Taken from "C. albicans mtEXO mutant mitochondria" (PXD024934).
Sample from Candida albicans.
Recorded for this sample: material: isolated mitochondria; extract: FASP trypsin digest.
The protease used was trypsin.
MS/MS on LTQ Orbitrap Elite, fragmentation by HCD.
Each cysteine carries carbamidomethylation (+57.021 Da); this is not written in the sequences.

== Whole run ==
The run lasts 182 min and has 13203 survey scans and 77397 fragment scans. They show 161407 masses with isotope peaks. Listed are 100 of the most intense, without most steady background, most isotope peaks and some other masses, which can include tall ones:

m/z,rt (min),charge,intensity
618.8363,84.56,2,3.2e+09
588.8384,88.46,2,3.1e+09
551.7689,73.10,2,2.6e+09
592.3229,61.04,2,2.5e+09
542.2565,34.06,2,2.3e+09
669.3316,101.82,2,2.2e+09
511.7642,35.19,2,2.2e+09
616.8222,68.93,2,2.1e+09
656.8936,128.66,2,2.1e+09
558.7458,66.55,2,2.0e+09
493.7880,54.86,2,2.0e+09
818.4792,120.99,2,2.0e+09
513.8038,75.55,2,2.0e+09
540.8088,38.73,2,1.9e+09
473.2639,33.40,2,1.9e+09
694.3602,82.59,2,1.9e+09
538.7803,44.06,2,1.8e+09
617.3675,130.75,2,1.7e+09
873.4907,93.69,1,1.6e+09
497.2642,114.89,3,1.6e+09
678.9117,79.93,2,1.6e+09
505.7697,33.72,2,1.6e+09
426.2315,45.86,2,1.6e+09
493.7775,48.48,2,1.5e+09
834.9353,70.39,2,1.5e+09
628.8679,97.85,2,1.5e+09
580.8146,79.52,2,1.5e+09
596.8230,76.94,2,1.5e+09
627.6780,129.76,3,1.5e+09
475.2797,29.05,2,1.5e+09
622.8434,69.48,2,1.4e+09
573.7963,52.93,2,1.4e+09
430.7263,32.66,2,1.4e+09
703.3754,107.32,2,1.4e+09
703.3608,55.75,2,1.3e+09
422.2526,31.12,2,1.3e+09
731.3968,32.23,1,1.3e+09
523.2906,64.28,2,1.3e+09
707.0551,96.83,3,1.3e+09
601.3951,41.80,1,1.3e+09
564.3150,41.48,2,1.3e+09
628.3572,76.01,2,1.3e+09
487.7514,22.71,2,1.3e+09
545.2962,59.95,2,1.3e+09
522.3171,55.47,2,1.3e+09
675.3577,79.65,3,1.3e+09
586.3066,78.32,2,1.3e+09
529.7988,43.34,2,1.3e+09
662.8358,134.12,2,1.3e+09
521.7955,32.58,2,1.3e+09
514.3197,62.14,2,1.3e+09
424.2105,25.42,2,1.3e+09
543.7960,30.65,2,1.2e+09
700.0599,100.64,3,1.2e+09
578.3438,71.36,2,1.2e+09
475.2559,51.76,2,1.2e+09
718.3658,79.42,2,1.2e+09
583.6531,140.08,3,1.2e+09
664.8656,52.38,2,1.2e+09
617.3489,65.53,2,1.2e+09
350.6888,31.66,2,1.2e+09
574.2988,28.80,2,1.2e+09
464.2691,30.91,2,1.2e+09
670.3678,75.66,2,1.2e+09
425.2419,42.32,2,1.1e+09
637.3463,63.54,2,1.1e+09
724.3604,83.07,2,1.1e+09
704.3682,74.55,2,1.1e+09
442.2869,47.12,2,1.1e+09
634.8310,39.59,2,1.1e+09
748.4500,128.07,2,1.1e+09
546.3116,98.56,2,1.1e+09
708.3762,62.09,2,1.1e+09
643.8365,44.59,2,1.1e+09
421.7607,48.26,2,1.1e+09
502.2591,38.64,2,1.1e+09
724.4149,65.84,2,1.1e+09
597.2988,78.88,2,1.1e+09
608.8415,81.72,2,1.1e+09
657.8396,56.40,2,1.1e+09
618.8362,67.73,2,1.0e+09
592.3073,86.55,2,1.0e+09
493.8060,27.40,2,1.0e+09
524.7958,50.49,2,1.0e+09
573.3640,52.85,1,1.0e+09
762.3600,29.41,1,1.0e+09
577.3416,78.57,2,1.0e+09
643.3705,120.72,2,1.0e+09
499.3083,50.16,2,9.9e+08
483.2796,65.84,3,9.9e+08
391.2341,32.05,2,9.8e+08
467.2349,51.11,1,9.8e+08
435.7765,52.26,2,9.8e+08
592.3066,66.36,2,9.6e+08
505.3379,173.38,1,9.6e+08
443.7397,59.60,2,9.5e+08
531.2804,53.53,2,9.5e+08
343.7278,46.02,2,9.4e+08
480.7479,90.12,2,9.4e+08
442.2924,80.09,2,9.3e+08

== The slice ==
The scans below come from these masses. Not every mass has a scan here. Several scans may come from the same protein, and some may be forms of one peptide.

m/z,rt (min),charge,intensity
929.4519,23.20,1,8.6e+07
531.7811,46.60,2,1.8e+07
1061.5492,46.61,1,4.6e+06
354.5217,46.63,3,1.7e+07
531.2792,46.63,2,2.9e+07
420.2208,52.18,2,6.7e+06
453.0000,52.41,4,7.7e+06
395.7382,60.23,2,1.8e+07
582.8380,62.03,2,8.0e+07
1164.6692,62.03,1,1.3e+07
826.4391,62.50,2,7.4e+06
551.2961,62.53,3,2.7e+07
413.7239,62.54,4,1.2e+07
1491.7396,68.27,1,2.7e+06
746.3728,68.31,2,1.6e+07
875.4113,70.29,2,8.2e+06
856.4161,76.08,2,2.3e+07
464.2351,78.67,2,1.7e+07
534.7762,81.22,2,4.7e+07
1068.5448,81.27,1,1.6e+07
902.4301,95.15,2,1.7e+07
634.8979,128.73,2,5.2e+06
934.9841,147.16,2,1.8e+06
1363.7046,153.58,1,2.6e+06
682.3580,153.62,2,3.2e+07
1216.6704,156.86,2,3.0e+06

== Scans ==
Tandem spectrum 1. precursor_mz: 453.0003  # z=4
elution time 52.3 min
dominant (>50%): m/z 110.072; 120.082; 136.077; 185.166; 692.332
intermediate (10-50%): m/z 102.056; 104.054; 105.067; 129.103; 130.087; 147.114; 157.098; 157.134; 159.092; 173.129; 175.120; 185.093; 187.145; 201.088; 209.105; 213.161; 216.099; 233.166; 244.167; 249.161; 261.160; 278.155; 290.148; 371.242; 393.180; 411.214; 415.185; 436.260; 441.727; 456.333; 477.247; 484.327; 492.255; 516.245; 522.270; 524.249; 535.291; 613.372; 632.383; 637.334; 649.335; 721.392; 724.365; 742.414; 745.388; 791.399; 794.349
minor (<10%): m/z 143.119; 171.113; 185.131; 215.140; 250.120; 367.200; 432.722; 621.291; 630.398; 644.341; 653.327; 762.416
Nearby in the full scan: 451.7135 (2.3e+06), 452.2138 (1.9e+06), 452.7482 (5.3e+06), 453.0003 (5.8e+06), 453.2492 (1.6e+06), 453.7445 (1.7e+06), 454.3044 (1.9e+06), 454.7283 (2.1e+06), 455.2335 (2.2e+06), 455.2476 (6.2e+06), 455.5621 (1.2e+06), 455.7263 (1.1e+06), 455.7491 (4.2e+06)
Interpretation: RLTLEEIAHTKPEDR selected as M+1
Certainty: 99%
Source protein: ER oxidoreductin (ERO1, A0A1D8PER8)
Annotation:
102.056 imm. E
110.072 imm. H
175.120 y1
290.148 y2
371.242 b3
432.722 y7-H2O++
441.727 y7++
456.333 a4
477.247 y8++
484.327 b4
516.245 y4
613.372 b5
644.341 y5
742.414 b6
745.388 y6

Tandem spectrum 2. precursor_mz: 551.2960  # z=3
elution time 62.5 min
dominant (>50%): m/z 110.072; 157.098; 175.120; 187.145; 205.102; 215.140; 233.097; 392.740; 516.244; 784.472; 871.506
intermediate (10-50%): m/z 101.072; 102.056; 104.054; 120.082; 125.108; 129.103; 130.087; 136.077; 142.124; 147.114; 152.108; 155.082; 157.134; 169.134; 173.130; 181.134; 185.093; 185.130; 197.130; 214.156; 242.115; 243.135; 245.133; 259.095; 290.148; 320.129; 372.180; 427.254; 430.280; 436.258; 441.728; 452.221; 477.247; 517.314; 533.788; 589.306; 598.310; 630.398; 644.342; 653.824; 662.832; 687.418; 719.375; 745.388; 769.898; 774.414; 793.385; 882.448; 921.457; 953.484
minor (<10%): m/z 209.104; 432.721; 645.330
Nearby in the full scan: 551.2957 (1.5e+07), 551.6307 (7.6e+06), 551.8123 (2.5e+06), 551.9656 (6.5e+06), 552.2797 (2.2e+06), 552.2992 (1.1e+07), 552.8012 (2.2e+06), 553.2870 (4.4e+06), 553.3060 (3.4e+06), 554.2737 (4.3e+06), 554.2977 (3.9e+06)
Interpretation: LTLEEIAHTKPEDR
Certainty: 99%
Source protein: ER oxidoreductin (ERO1, A0A1D8PER8)
Annotation:
102.056 imm. E
110.072 imm. H
175.120 y1
187.145 a2
197.130 b2-H2O
215.140 b2
290.148 y2
372.180 int LEE
432.721 y7-H2O++
441.728 y7++
477.247 y8++
516.244 y4
533.788 y9++
589.306 y10-H2O++
598.310 y10++
644.342 y5
653.824 y11-H2O++
662.832 y11++
719.375 y12++
745.388 y6
769.898 y13++
882.448 y7
953.484 y8

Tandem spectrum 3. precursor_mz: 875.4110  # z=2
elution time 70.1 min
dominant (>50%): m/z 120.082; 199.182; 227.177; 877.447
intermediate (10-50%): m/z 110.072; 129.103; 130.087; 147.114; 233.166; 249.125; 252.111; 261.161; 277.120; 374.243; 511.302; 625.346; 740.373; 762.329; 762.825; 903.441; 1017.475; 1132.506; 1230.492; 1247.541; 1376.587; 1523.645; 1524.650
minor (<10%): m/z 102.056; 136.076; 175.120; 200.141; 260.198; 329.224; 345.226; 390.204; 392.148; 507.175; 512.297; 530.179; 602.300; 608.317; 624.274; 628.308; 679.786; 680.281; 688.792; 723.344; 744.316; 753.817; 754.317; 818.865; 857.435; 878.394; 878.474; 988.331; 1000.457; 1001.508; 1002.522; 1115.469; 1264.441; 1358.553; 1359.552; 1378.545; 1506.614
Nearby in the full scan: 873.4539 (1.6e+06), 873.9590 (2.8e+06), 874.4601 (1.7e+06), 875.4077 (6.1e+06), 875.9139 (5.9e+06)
Interpretation: ILFEDDNYDNHNLK
Certainty: 99%
Source protein: ER oxidoreductin (ERO1, A0A1D8PER8)
Annotation:
102.056 imm. E
110.072 imm. H
120.082 imm. F
129.103 y1-H2O
130.087 y1-NH3
136.076 imm. Y
147.114 y1
199.182 a2
227.177 b2
233.166 int LF-CO
249.125 int FE-CO
252.111 int NH
260.198 y2
261.161 int LF
277.120 int FE
374.243 b3
390.204 int LFE
392.148 int FED
507.175 int FEDD
511.302 y4
608.317 y5-NH3
624.274 y10++
625.346 y5
679.786 b11-H2O++
680.281 b11-NH3++
688.792 b11++
723.344 y6-NH3
740.373 y6
753.817 y12-NH3++
754.317 y12-NH3++ isotope
762.329 y12++
762.825 y12++ isotope
818.865 y13++
903.441 y7
1000.457 y8-NH3
1017.475 y8
1115.469 y9-NH3
1132.506 y9
1230.492 y10-NH3
1247.541 y10
1358.553 b11-H2O
1359.552 b11-NH3
1376.587 b11
1506.614 y12-NH3
1523.645 y12
1524.650 y12 isotope

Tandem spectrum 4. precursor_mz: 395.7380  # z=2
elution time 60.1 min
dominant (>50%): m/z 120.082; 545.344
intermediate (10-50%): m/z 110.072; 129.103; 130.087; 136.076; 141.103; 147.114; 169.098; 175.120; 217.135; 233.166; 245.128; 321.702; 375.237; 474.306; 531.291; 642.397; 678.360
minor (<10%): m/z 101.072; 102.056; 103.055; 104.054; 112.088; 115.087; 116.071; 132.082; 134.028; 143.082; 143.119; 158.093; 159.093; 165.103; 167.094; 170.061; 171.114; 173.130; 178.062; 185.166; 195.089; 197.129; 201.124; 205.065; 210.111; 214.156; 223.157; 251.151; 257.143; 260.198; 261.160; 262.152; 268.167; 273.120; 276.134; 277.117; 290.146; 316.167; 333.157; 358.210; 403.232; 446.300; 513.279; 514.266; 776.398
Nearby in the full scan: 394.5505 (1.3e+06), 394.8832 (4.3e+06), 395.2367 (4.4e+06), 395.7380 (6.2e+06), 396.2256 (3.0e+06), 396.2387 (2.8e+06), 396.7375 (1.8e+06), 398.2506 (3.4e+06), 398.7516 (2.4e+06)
Interpretation: FPAVLSR selected as M+1
Certainty: 99%
Source protein: ER oxidoreductin (ERO1, A0A1D8PER8)
Annotation:
112.088 imm. R-NH3
120.082 imm. F
141.103 int PA-CO
143.119 int AV-CO
158.093 y1-NH3
169.098 int PA
171.114 int AV
173.130 int LS-CO
175.120 y1
201.124 int LS
217.135 a2
245.128 b2
262.152 y2
268.167 int PAV
316.167 b3
321.702 y6++
358.210 y3-NH3
375.237 y3
474.306 y4
545.344 y5
642.397 y6

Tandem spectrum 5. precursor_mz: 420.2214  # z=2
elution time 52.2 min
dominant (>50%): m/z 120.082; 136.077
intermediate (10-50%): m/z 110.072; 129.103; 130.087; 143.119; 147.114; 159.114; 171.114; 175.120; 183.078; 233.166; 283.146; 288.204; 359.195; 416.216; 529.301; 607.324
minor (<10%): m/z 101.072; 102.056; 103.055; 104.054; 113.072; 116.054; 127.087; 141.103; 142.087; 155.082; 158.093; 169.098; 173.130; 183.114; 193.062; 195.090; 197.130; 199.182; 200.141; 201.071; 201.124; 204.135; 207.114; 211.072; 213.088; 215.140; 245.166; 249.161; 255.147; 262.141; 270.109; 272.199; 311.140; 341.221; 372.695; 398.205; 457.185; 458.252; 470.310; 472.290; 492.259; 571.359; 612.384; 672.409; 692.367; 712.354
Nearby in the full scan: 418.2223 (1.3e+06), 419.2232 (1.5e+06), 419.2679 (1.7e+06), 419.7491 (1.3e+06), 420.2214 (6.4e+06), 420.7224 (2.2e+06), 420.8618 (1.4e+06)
Interpretation: FYIGPDK
Certainty: 99%
Source protein: H/ACA ribonucleoprotein complex subunit (GAR1, A0A1D8PF56)
Annotation:
120.082 imm. F
127.087 int GP-CO
129.103 y1-H2O
130.087 y1-NH3
136.077 imm. Y
143.119 int IG-CO
147.114 y1
155.082 int GP
171.114 int IG
213.088 int PD
262.141 y2
270.109 int GPD
283.146 a2
311.140 b2
359.195 y3
398.205 y4-H2O
416.216 y4
529.301 y5
692.367 y6

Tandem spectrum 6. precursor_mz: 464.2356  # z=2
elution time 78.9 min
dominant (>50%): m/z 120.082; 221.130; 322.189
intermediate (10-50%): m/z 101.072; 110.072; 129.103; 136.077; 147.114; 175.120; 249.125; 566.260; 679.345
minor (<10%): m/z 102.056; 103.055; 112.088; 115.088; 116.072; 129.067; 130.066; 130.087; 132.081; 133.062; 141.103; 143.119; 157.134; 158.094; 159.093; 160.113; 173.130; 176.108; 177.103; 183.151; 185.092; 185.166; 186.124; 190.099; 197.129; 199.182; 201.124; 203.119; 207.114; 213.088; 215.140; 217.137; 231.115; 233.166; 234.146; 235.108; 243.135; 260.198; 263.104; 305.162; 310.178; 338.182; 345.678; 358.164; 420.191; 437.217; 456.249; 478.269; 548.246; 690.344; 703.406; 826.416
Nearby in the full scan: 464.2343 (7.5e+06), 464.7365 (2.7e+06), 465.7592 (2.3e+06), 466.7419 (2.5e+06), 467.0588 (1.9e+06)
Interpretation: TFIEDFR
Certainty: 99%
Source protein: ER oxidoreductin (ERO1, A0A1D8PER8)
Annotation:
102.056 imm. E
112.088 imm. R-NH3
120.082 imm. F
158.094 y1-NH3
175.120 y1
215.140 int IE-CO
221.130 a2
231.115 b2-H2O
235.108 int DF-CO
243.135 int IE
249.125 b2
263.104 int DF
305.162 y2-NH3
322.189 y2
358.164 int IED
420.191 y3-NH3
437.217 y3
548.246 y4-H2O
566.260 y4
679.345 y5
826.416 y6

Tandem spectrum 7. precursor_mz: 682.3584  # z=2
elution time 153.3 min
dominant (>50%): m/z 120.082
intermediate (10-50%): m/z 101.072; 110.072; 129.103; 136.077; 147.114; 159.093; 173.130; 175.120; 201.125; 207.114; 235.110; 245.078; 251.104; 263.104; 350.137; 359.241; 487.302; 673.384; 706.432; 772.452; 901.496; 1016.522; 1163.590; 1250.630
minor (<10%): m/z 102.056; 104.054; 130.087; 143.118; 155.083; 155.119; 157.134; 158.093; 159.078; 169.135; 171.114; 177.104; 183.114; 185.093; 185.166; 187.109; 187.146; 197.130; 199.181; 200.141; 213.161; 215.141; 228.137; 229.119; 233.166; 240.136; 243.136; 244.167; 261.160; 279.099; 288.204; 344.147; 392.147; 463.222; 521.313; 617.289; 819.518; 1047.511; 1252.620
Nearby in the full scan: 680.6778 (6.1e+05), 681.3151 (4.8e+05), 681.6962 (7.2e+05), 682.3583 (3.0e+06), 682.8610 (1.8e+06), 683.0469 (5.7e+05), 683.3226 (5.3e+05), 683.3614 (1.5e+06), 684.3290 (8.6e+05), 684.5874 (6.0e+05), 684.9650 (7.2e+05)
Interpretation: LSFDEVWQALR
Certainty: 99%
Source protein: ER oxidoreductin (ERO1, A0A1D8PER8)
Annotation:
101.072 imm. Q
102.056 imm. E
120.082 imm. F
158.093 y1-NH3
159.093 imm. W
173.130 a2
175.120 y1
183.114 b2-H2O
201.125 b2
207.114 int SF-CO
229.119 int EV
235.110 int SF
245.078 int DE
263.104 int FD
288.204 y2
344.147 int DEV
350.137 int SFD
359.241 y3
392.147 int FDE
463.222 b4
487.302 y4
673.384 y5
772.452 y6
901.496 y7
1016.522 y8
1163.590 y9
1250.630 y10

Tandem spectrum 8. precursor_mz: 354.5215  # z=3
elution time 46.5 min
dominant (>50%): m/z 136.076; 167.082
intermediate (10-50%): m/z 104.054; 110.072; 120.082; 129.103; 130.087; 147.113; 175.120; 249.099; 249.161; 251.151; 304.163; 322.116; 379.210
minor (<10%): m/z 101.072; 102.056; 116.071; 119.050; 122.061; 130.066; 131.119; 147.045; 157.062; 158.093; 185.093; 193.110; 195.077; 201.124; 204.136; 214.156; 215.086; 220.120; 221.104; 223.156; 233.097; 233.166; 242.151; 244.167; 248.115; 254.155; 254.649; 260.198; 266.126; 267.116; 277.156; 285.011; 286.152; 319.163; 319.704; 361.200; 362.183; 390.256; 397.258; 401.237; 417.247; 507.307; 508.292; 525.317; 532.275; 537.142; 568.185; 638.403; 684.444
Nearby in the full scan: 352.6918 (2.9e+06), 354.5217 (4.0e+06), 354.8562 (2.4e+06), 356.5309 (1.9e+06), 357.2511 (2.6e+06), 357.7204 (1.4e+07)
Interpretation: EMYLQHLK
Certainty: 99%
Source protein: ER oxidoreductin (ERO1, A0A1D8PER8)
Annotation:
101.072 imm. Q
102.056 a1
104.054 imm. M
110.072 imm. H
129.103 y1-H2O
130.087 y1-NH3
136.076 imm. Y
147.113 y1
214.156 int LQ-CO
223.156 int HL-CO
233.097 a2
242.151 int LQ
249.161 int YL-CO
251.151 int HL
254.649 y4-NH3++
260.198 y2
266.126 int QH
277.156 int YL
319.704 y5++
379.210 int LQH
397.258 y3
401.237 y6++
507.307 y4-H2O
508.292 y4-NH3
525.317 y4
638.403 y5

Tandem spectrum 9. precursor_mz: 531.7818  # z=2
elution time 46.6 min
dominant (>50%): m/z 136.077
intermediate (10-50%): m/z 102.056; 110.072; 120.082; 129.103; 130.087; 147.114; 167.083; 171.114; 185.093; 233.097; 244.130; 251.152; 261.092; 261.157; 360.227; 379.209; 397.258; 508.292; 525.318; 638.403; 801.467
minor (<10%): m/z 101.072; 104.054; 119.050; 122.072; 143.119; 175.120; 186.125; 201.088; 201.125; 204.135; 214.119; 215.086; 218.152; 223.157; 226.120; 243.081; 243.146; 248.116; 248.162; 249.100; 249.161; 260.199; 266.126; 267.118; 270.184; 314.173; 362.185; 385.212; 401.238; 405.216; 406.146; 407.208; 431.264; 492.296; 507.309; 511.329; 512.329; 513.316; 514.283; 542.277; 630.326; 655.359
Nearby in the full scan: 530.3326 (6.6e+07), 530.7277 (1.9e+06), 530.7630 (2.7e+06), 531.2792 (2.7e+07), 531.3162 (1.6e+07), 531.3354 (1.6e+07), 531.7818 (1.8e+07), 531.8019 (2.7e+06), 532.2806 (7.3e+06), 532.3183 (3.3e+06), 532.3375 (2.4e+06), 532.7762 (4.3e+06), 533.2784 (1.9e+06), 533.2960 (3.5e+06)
Interpretation: EMYLQHLK selected as M+1
Certainty: 99%
Source protein: ER oxidoreductin (ERO1, A0A1D8PER8)
Annotation:
101.072 imm. Q
102.056 a1
104.054 imm. M
110.072 imm. H
129.103 y1-H2O
130.087 y1-NH3
136.077 imm. Y
147.114 y1
223.157 int HL-CO
233.097 a2
243.081 b2-H2O
251.152 int HL
260.199 y2
261.092 b2
266.126 int QH
379.209 int LQH
397.258 y3
401.238 y6++
405.216 int YLQ
406.146 b3-H2O
492.296 int LQHL
507.309 y4-H2O
508.292 y4-NH3
525.318 y4
542.277 int YLQH
638.403 y5
801.467 y6

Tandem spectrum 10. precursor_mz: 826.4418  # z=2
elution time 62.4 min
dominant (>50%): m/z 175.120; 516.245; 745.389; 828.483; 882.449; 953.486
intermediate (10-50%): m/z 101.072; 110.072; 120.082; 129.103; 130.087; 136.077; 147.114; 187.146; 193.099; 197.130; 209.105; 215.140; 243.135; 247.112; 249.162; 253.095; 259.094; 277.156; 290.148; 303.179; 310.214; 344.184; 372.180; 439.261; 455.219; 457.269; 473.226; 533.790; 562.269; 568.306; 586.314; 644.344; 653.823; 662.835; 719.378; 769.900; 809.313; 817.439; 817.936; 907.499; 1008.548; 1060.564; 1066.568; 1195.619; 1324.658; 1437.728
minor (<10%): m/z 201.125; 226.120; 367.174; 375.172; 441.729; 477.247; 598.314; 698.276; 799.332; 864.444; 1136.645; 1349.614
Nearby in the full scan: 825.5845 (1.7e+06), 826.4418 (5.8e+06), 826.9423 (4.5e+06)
Same neutral mass as scan 2, in a different charge state and at about the same time. Recurring here: that scan's y7++, y8, y8++, y9++, y10++, y11++, y12++ and y13++.
Interpretation: LTLEEIAHTKPEDR
Certainty: 99%
Source protein: ER oxidoreductin (ERO1, A0A1D8PER8)
Annotation:
110.072 imm. H
175.120 y1
187.146 a2
197.130 b2-H2O
209.105 int AH
215.140 b2
243.135 int LE
259.094 int EE
290.148 y2
310.214 b3-H2O
344.184 int TLE
372.180 int LEE
439.261 b4-H2O
441.729 y7++
457.269 b4
473.226 int TLEE
477.247 y8++
516.245 y4
533.790 y9++
568.306 b5-H2O
586.314 b5
598.314 y10++
644.344 y5
653.823 y11-H2O++
662.835 y11++
719.378 y12++
745.389 y6
769.900 y13++
817.439 parent-H2O++
817.936 parent-NH3++
864.444 y7-H2O
882.449 y7
907.499 b8
953.486 y8
1008.548 b9
1066.568 y9
1136.645 b10
1195.619 y10
1324.658 y11

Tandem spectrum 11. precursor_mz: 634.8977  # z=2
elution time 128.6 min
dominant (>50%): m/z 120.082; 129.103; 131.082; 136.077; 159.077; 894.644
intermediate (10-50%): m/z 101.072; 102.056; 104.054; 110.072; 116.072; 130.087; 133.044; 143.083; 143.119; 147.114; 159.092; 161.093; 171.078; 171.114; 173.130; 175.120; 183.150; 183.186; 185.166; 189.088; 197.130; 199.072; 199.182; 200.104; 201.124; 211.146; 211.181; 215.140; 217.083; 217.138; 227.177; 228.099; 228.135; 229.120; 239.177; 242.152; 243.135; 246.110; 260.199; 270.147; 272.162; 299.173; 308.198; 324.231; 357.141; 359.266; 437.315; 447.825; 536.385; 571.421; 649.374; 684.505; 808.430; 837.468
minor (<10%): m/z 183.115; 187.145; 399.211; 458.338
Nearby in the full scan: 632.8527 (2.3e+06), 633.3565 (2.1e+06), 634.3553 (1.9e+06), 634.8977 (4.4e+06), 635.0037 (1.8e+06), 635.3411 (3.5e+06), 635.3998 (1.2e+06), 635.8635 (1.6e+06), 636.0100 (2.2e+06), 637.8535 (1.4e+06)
Interpretation: SASEPIILVVLK
Certainty: 99%
Source protein: MIF4G domain-containing protein (CAALFM_C203550CA, A0A1D8PGW7)
Annotation:
102.056 imm. E
129.103 y1-H2O
130.087 y1-NH3
131.082 a2
147.114 y1
159.077 b2
228.099 b3-H2O
246.110 b3
260.199 y2
324.231 int PII
357.141 b4-H2O
359.266 y3
437.315 int PIIL
447.825 y8++
458.338 y4
536.385 int PIILV
571.421 y5
684.505 y6
894.644 y8

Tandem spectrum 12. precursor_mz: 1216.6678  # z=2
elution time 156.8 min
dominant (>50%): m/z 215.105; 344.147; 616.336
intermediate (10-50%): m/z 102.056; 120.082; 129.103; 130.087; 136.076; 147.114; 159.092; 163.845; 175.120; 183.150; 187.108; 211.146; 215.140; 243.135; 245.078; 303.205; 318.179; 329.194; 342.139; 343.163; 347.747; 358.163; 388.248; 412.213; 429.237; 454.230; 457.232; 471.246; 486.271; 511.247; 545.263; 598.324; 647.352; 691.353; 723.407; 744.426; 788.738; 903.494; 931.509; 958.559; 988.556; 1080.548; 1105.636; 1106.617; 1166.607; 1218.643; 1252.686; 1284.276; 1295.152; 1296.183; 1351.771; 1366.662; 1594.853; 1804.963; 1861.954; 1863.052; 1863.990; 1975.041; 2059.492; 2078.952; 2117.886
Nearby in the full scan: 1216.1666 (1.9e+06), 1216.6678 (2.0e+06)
Interpretation: VDEILGPLNEVFFTIKPSEGVK selected as M+1
Certainty: 99%
Source protein: H/ACA ribonucleoprotein complex subunit (GAR1, A0A1D8PF56)
Annotation:
102.056 imm. E
120.082 imm. F
129.103 y1-H2O
130.087 y1-NH3
147.114 y1
183.150 int PL-CO
187.108 a2
211.146 int PL
215.105 b2
215.140 int TI
243.135 int EI
245.078 int DE
303.205 y3
343.163 int NEV
344.147 b3
358.163 int DEI
429.237 a4
454.230 int PLNE
457.232 b4
471.246 int DEIL
598.324 y6-H2O
616.336 y6
744.426 y7
931.509 y17++
958.559 y9
1080.548 b10
1105.636 y10
1166.607 y21++
1252.686 y11
1351.771 y12
1594.853 y14
1804.963 y16

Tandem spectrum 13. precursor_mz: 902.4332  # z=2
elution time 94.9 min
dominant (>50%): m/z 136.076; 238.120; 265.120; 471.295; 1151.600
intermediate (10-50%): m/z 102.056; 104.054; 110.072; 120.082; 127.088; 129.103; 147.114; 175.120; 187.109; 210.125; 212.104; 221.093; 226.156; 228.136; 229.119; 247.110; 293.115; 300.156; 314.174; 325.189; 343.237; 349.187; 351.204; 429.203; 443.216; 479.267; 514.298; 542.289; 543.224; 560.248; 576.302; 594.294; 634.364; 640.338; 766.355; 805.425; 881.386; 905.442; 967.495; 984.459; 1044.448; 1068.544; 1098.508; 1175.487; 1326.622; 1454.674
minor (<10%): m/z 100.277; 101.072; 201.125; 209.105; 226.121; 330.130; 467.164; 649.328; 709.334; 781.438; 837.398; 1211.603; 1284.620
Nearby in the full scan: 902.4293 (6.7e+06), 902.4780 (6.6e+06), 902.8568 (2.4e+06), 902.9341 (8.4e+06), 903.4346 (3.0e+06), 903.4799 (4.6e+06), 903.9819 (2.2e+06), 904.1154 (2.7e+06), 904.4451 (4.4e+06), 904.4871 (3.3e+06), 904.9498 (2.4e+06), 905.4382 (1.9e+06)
Interpretation: EYLNSETGEFYPNLK
Certainty: 99%
Source protein: ER oxidoreductin (ERO1, A0A1D8PER8)
Annotation:
102.056 a1
120.082 imm. F
129.103 y1-H2O
136.076 imm. Y
147.114 y1
265.120 a2
293.115 b2
325.189 int PNL
471.295 y4
634.364 y5
781.438 y6
967.495 y8
1068.544 y9
1284.620 y11

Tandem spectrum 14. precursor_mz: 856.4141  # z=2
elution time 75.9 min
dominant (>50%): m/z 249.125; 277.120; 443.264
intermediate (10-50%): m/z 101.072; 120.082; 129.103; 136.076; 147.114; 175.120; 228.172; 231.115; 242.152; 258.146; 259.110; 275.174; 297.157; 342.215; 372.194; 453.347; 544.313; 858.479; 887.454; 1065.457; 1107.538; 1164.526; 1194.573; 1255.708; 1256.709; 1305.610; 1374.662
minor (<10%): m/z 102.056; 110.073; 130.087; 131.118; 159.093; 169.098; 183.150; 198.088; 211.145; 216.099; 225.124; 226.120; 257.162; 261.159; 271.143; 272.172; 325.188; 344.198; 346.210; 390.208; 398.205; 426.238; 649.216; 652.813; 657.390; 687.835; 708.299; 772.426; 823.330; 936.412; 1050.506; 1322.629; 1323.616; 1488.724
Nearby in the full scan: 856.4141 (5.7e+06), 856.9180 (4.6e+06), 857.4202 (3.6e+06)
Interpretation: EFIQSGYDDITPAQK
Certainty: 99%
Source protein: ER oxidoreductin (ERO1, A0A1D8PER8)
Annotation:
101.072 imm. Q
102.056 a1
120.082 imm. F
129.103 y1-H2O
130.087 y1-NH3
136.076 imm. Y
147.114 y1
169.098 int PA
198.088 int QS-H2O
216.099 int QS
242.152 int IQ
249.125 a2
257.162 y2-H2O
258.146 y2-NH3
259.110 b2-H2O
261.159 int FI
275.174 y2
277.120 b2
297.157 int PAQ
346.210 y3
372.194 b3-H2O
390.208 b3
398.205 int TPAQ
426.238 y4-NH3
443.264 y4
544.313 y5
652.813 y12-H2O++
772.426 y7
887.454 y8
1107.538 y10
1194.573 y11
1305.610 y12-NH3
1322.629 y12

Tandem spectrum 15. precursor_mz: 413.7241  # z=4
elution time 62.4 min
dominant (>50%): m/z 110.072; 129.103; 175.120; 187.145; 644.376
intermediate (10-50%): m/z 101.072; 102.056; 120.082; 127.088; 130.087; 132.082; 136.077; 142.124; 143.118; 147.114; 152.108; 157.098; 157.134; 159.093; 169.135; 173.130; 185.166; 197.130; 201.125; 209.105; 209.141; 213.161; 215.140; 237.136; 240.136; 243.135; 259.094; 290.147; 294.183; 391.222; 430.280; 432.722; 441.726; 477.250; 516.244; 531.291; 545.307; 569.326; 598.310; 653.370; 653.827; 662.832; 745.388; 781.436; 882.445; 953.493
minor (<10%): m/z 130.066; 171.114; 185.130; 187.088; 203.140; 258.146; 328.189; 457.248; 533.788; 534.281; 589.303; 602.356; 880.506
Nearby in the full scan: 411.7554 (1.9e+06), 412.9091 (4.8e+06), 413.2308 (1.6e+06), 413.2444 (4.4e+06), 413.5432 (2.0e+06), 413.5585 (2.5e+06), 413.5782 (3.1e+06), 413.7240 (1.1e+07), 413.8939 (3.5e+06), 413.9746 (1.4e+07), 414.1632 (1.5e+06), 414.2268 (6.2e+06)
Same neutral mass as scan 2, at another charge and at about the same time. The peaks in common include scan 2's y6, y7, y7++, y8, y8++, y9++, y10++ and y11++.
Interpretation: LTLEEIAHTKPEDR
Certainty: 99%
Source protein: ER oxidoreductin (ERO1, A0A1D8PER8)
Annotation:
102.056 imm. E
110.072 imm. H
175.120 y1
187.145 a2
197.130 b2-H2O
215.140 b2
290.147 y2
432.722 y7-H2O++
441.726 y7++
477.250 y8++
516.244 y4
533.788 y9++
589.303 y10-H2O++
598.310 y10++
653.827 y11-H2O++
662.832 y11++
745.388 y6
882.445 y7
953.493 y8
Probably co-isolated: VGSLVHVDAALR [z=3] - b2 157.098, y4 430.280, y5 545.307, y6 644.376, y7 781.436, y8 880.506

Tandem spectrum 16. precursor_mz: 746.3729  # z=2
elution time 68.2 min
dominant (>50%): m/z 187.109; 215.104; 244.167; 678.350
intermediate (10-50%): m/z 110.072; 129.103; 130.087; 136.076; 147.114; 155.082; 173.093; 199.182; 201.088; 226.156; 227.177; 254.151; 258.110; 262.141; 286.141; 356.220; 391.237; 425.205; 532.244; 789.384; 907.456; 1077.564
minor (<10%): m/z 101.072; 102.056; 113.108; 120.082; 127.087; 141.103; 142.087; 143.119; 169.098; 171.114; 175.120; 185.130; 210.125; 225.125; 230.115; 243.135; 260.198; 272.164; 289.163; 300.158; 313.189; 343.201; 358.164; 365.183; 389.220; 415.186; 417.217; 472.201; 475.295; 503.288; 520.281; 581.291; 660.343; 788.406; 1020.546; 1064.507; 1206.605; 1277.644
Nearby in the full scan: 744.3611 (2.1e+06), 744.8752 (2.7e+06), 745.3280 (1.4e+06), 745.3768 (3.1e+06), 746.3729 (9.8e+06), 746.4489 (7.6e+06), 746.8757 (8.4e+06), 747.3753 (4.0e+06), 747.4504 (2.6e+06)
Interpretation: DVAEGLTQPGVYDK
Certainty: 99%
Source protein: ER oxidoreductin (ERO1, A0A1D8PER8)
Annotation:
101.072 imm. Q
102.056 imm. E
127.087 int PG-CO
129.103 y1-H2O
130.087 y1-NH3
136.076 imm. Y
143.119 int VA-CO
147.114 y1
155.082 int PG
171.114 int VA
173.093 int AE-CO
187.109 a2
201.088 int AE
215.104 b2
230.115 int TQ
254.151 int PGV
258.110 int AEG
262.141 y2
272.164 int GLT
286.141 b3
300.158 int VAE
343.201 int LTQ
415.186 b4
417.217 int PGVY
425.205 y3
532.244 int PGVYD
581.291 y5
660.343 y6-H2O
678.350 y6
788.406 y7-H2O
789.384 y7-NH3
907.456 y8
1020.546 y9
1077.564 y10
1206.605 y11
1277.644 y12

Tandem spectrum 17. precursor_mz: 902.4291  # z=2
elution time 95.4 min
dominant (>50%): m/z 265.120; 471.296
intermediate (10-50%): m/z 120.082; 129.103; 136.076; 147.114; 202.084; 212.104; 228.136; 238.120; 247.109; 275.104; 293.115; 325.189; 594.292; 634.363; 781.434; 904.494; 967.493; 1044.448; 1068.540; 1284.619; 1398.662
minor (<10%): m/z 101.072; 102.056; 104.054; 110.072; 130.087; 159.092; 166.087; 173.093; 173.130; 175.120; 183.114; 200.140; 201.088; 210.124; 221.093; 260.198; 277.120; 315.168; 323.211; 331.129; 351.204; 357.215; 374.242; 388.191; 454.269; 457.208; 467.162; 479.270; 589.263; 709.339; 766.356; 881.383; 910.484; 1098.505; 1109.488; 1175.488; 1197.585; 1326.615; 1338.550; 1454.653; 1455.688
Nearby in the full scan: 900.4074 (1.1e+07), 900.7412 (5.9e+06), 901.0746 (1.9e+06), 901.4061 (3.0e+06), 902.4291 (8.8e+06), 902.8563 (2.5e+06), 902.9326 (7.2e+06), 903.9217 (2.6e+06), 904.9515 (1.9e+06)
The same precursor as scan 13. The peaks in common include scan 13's b2, y1, y4, y5, y6, y8, y9 and y11.
Interpretation: EYLNSETGEFYPNLK
Certainty: 99%
Source protein: ER oxidoreductin (ERO1, A0A1D8PER8)
Annotation:
102.056 a1
120.082 imm. F
129.103 y1-H2O
130.087 y1-NH3
136.076 imm. Y
147.114 y1
200.140 int LN-CO
202.084 int NS
212.104 int PN
228.136 int LN
260.198 y2
265.120 a2
275.104 b2-H2O
277.120 int EF
293.115 b2
315.168 int LNS
325.189 int PNL
331.129 int NSE
357.215 y3-NH3
374.242 y3
388.191 b3-H2O
454.269 y4-NH3
471.296 y4
589.263 b5-H2O
634.363 y5
781.434 y6
967.493 y8
1068.540 y9
1197.585 y10
1284.619 y11
1398.662 y12

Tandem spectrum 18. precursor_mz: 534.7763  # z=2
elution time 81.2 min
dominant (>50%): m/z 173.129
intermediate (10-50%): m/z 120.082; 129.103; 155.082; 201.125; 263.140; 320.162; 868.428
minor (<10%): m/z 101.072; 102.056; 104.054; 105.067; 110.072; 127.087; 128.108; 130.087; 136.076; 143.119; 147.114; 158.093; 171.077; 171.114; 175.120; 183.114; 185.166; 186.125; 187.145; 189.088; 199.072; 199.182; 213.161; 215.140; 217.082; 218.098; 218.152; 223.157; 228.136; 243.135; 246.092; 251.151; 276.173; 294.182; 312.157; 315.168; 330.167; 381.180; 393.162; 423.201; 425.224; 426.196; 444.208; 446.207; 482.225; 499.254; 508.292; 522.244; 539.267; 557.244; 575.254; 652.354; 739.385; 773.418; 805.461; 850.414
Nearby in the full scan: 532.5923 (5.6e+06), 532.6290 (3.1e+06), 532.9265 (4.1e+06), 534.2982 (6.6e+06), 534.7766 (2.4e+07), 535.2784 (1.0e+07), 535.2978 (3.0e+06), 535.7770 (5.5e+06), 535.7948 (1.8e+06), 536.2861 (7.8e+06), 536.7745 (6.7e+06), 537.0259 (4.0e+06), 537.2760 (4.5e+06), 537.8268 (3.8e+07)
Interpretation: SIESINMFK
Certainty: 99%
Source protein: ER oxidoreductin (ERO1, A0A1D8PER8)
Annotation:
102.056 imm. E
104.054 imm. M
120.082 imm. F
129.103 y1-H2O
130.087 y1-NH3
147.114 y1
173.129 a2
183.114 b2-H2O
189.088 int ES-CO
199.072 int ES-H2O
201.125 b2
215.140 int IE-CO
217.082 int ES
218.098 int NM-CO
228.136 int IN
243.135 int IE
246.092 int NM
276.173 y2-H2O
294.182 y2
312.157 b3-H2O
315.168 int SIN
330.167 b3
393.162 int NMF
425.224 y3
444.208 int ESIN
446.207 int SINM
522.244 y4-NH3
539.267 y4
652.354 y5
739.385 y6
850.414 y7-H2O
868.428 y7

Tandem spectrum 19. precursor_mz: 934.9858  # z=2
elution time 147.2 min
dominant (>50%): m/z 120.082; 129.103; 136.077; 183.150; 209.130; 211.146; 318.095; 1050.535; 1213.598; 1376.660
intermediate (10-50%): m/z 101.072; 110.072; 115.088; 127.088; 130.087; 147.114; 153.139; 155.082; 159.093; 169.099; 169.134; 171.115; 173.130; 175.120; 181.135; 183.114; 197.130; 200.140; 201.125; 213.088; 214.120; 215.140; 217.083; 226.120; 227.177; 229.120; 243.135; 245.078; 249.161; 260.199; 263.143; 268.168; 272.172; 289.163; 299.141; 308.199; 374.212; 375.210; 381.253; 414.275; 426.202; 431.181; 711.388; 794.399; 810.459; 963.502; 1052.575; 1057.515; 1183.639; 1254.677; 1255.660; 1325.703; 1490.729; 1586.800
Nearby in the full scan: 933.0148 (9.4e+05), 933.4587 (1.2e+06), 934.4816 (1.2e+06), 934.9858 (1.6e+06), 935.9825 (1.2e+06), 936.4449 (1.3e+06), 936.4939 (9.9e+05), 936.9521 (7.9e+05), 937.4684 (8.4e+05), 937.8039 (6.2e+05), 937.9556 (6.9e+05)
Interpretation: SDDILAAMEIVSALHQR
Certainty: 99%
Source protein: MIF4G domain-containing protein (CAALFM_C203550CA, A0A1D8PGW7)
Annotation:
101.072 imm. Q
110.072 imm. H
175.120 y1
318.095 b3
431.181 b4
711.388 y6
810.459 y7
1052.575 y9
1183.639 y10
1254.677 y11
1325.703 y12

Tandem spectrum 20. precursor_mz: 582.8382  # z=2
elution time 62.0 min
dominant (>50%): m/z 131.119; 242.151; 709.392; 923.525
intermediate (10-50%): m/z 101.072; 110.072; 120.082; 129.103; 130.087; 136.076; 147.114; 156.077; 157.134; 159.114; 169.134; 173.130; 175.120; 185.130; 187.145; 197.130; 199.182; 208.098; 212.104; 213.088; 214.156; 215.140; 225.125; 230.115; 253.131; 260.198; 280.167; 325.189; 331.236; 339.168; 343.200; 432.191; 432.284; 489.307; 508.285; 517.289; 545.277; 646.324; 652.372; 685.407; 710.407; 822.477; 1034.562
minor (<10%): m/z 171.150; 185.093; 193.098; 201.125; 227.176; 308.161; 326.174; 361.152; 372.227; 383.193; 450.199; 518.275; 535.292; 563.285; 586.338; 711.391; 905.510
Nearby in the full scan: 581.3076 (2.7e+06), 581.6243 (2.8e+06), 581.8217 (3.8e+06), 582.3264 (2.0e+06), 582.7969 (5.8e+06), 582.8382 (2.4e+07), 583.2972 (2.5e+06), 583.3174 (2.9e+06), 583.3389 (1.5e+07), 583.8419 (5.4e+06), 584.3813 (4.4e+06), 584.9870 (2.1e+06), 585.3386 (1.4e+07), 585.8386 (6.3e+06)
Interpretation: IQTIGYGTALK
Certainty: 99%
Source protein: ER oxidoreductin (ERO1, A0A1D8PER8)
Annotation:
101.072 imm. Q
129.103 y1-H2O
130.087 y1-NH3
136.076 imm. Y
147.114 y1
157.134 int AL-CO
185.130 int AL
187.145 int TI-CO
197.130 int TI-H2O
212.104 int QT-H2O
214.156 a2
215.140 int TI
225.125 b2-NH3
230.115 int QT
242.151 b2
260.198 y2
325.189 b3-H2O
326.174 b3-NH3
331.236 y3
343.200 b3
432.284 y4
489.307 y5
517.289 y10-H2O++
652.372 y6
709.392 y7
822.477 y8
905.510 y9-H2O
923.525 y9
1034.562 y10-NH3

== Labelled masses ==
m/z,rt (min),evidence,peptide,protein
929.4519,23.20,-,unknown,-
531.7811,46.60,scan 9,EMYLQHLK selected as M+1,ERO1
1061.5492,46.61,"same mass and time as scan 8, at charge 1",EMYLQHLK,ERO1
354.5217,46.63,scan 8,EMYLQHLK,ERO1
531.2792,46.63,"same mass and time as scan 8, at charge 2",EMYLQHLK,ERO1
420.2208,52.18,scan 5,FYIGPDK,GAR1
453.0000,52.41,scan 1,RLTLEEIAHTKPEDR selected as M+1,ERO1
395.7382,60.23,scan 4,FPAVLSR selected as M+1,ERO1
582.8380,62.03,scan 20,IQTIGYGTALK,ERO1
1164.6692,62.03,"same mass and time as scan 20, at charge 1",IQTIGYGTALK,ERO1
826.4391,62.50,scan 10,LTLEEIAHTKPEDR,ERO1
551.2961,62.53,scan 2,LTLEEIAHTKPEDR,ERO1
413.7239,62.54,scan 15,LTLEEIAHTKPEDR,ERO1
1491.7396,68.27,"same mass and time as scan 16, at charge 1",DVAEGLTQPGVYDK,ERO1
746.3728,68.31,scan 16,DVAEGLTQPGVYDK,ERO1
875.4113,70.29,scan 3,ILFEDDNYDNHNLK,ERO1
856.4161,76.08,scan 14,EFIQSGYDDITPAQK,ERO1
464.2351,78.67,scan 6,TFIEDFR,ERO1
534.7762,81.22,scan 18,SIESINMFK,ERO1
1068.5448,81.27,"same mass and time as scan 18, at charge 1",SIESINMFK,ERO1
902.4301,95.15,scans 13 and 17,EYLNSETGEFYPNLK,ERO1
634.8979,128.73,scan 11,SASEPIILVVLK,MIF4G domain-containing protein (A0A1D8PGW7)
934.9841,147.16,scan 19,SDDILAAMEIVSALHQR,MIF4G domain-containing protein (A0A1D8PGW7)
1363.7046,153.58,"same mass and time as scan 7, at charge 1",LSFDEVWQALR,ERO1
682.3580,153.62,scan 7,LSFDEVWQALR,ERO1
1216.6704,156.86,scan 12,VDEILGPLNEVFFTIKPSEGVK selected as M+1,GAR1

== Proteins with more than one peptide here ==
- Scans 1, 2, 3, 4, 6, 7, 8, 9, 10, 13, 14, 15, 16, 17, 18 and 20: 12 peptides of ER oxidoreductin (ERO1, A0A1D8PER8). These scans cover residues 239-253, 291-305, 378-402, 421-451, 495-527 and 536-542 of its 580 residues.
- Scans 5 and 12: 2 peptides of H/ACA ribonucleoprotein complex subunit (GAR1, A0A1D8PF56). These scans cover residues 68-89 and 99-105 of its 186 residues.
- Scans 11 and 19: 2 peptides of MIF4G domain-containing protein (CAALFM_C203550CA, A0A1D8PGW7). These scans cover residues 87-103 and 179-190 of its 1034 residues.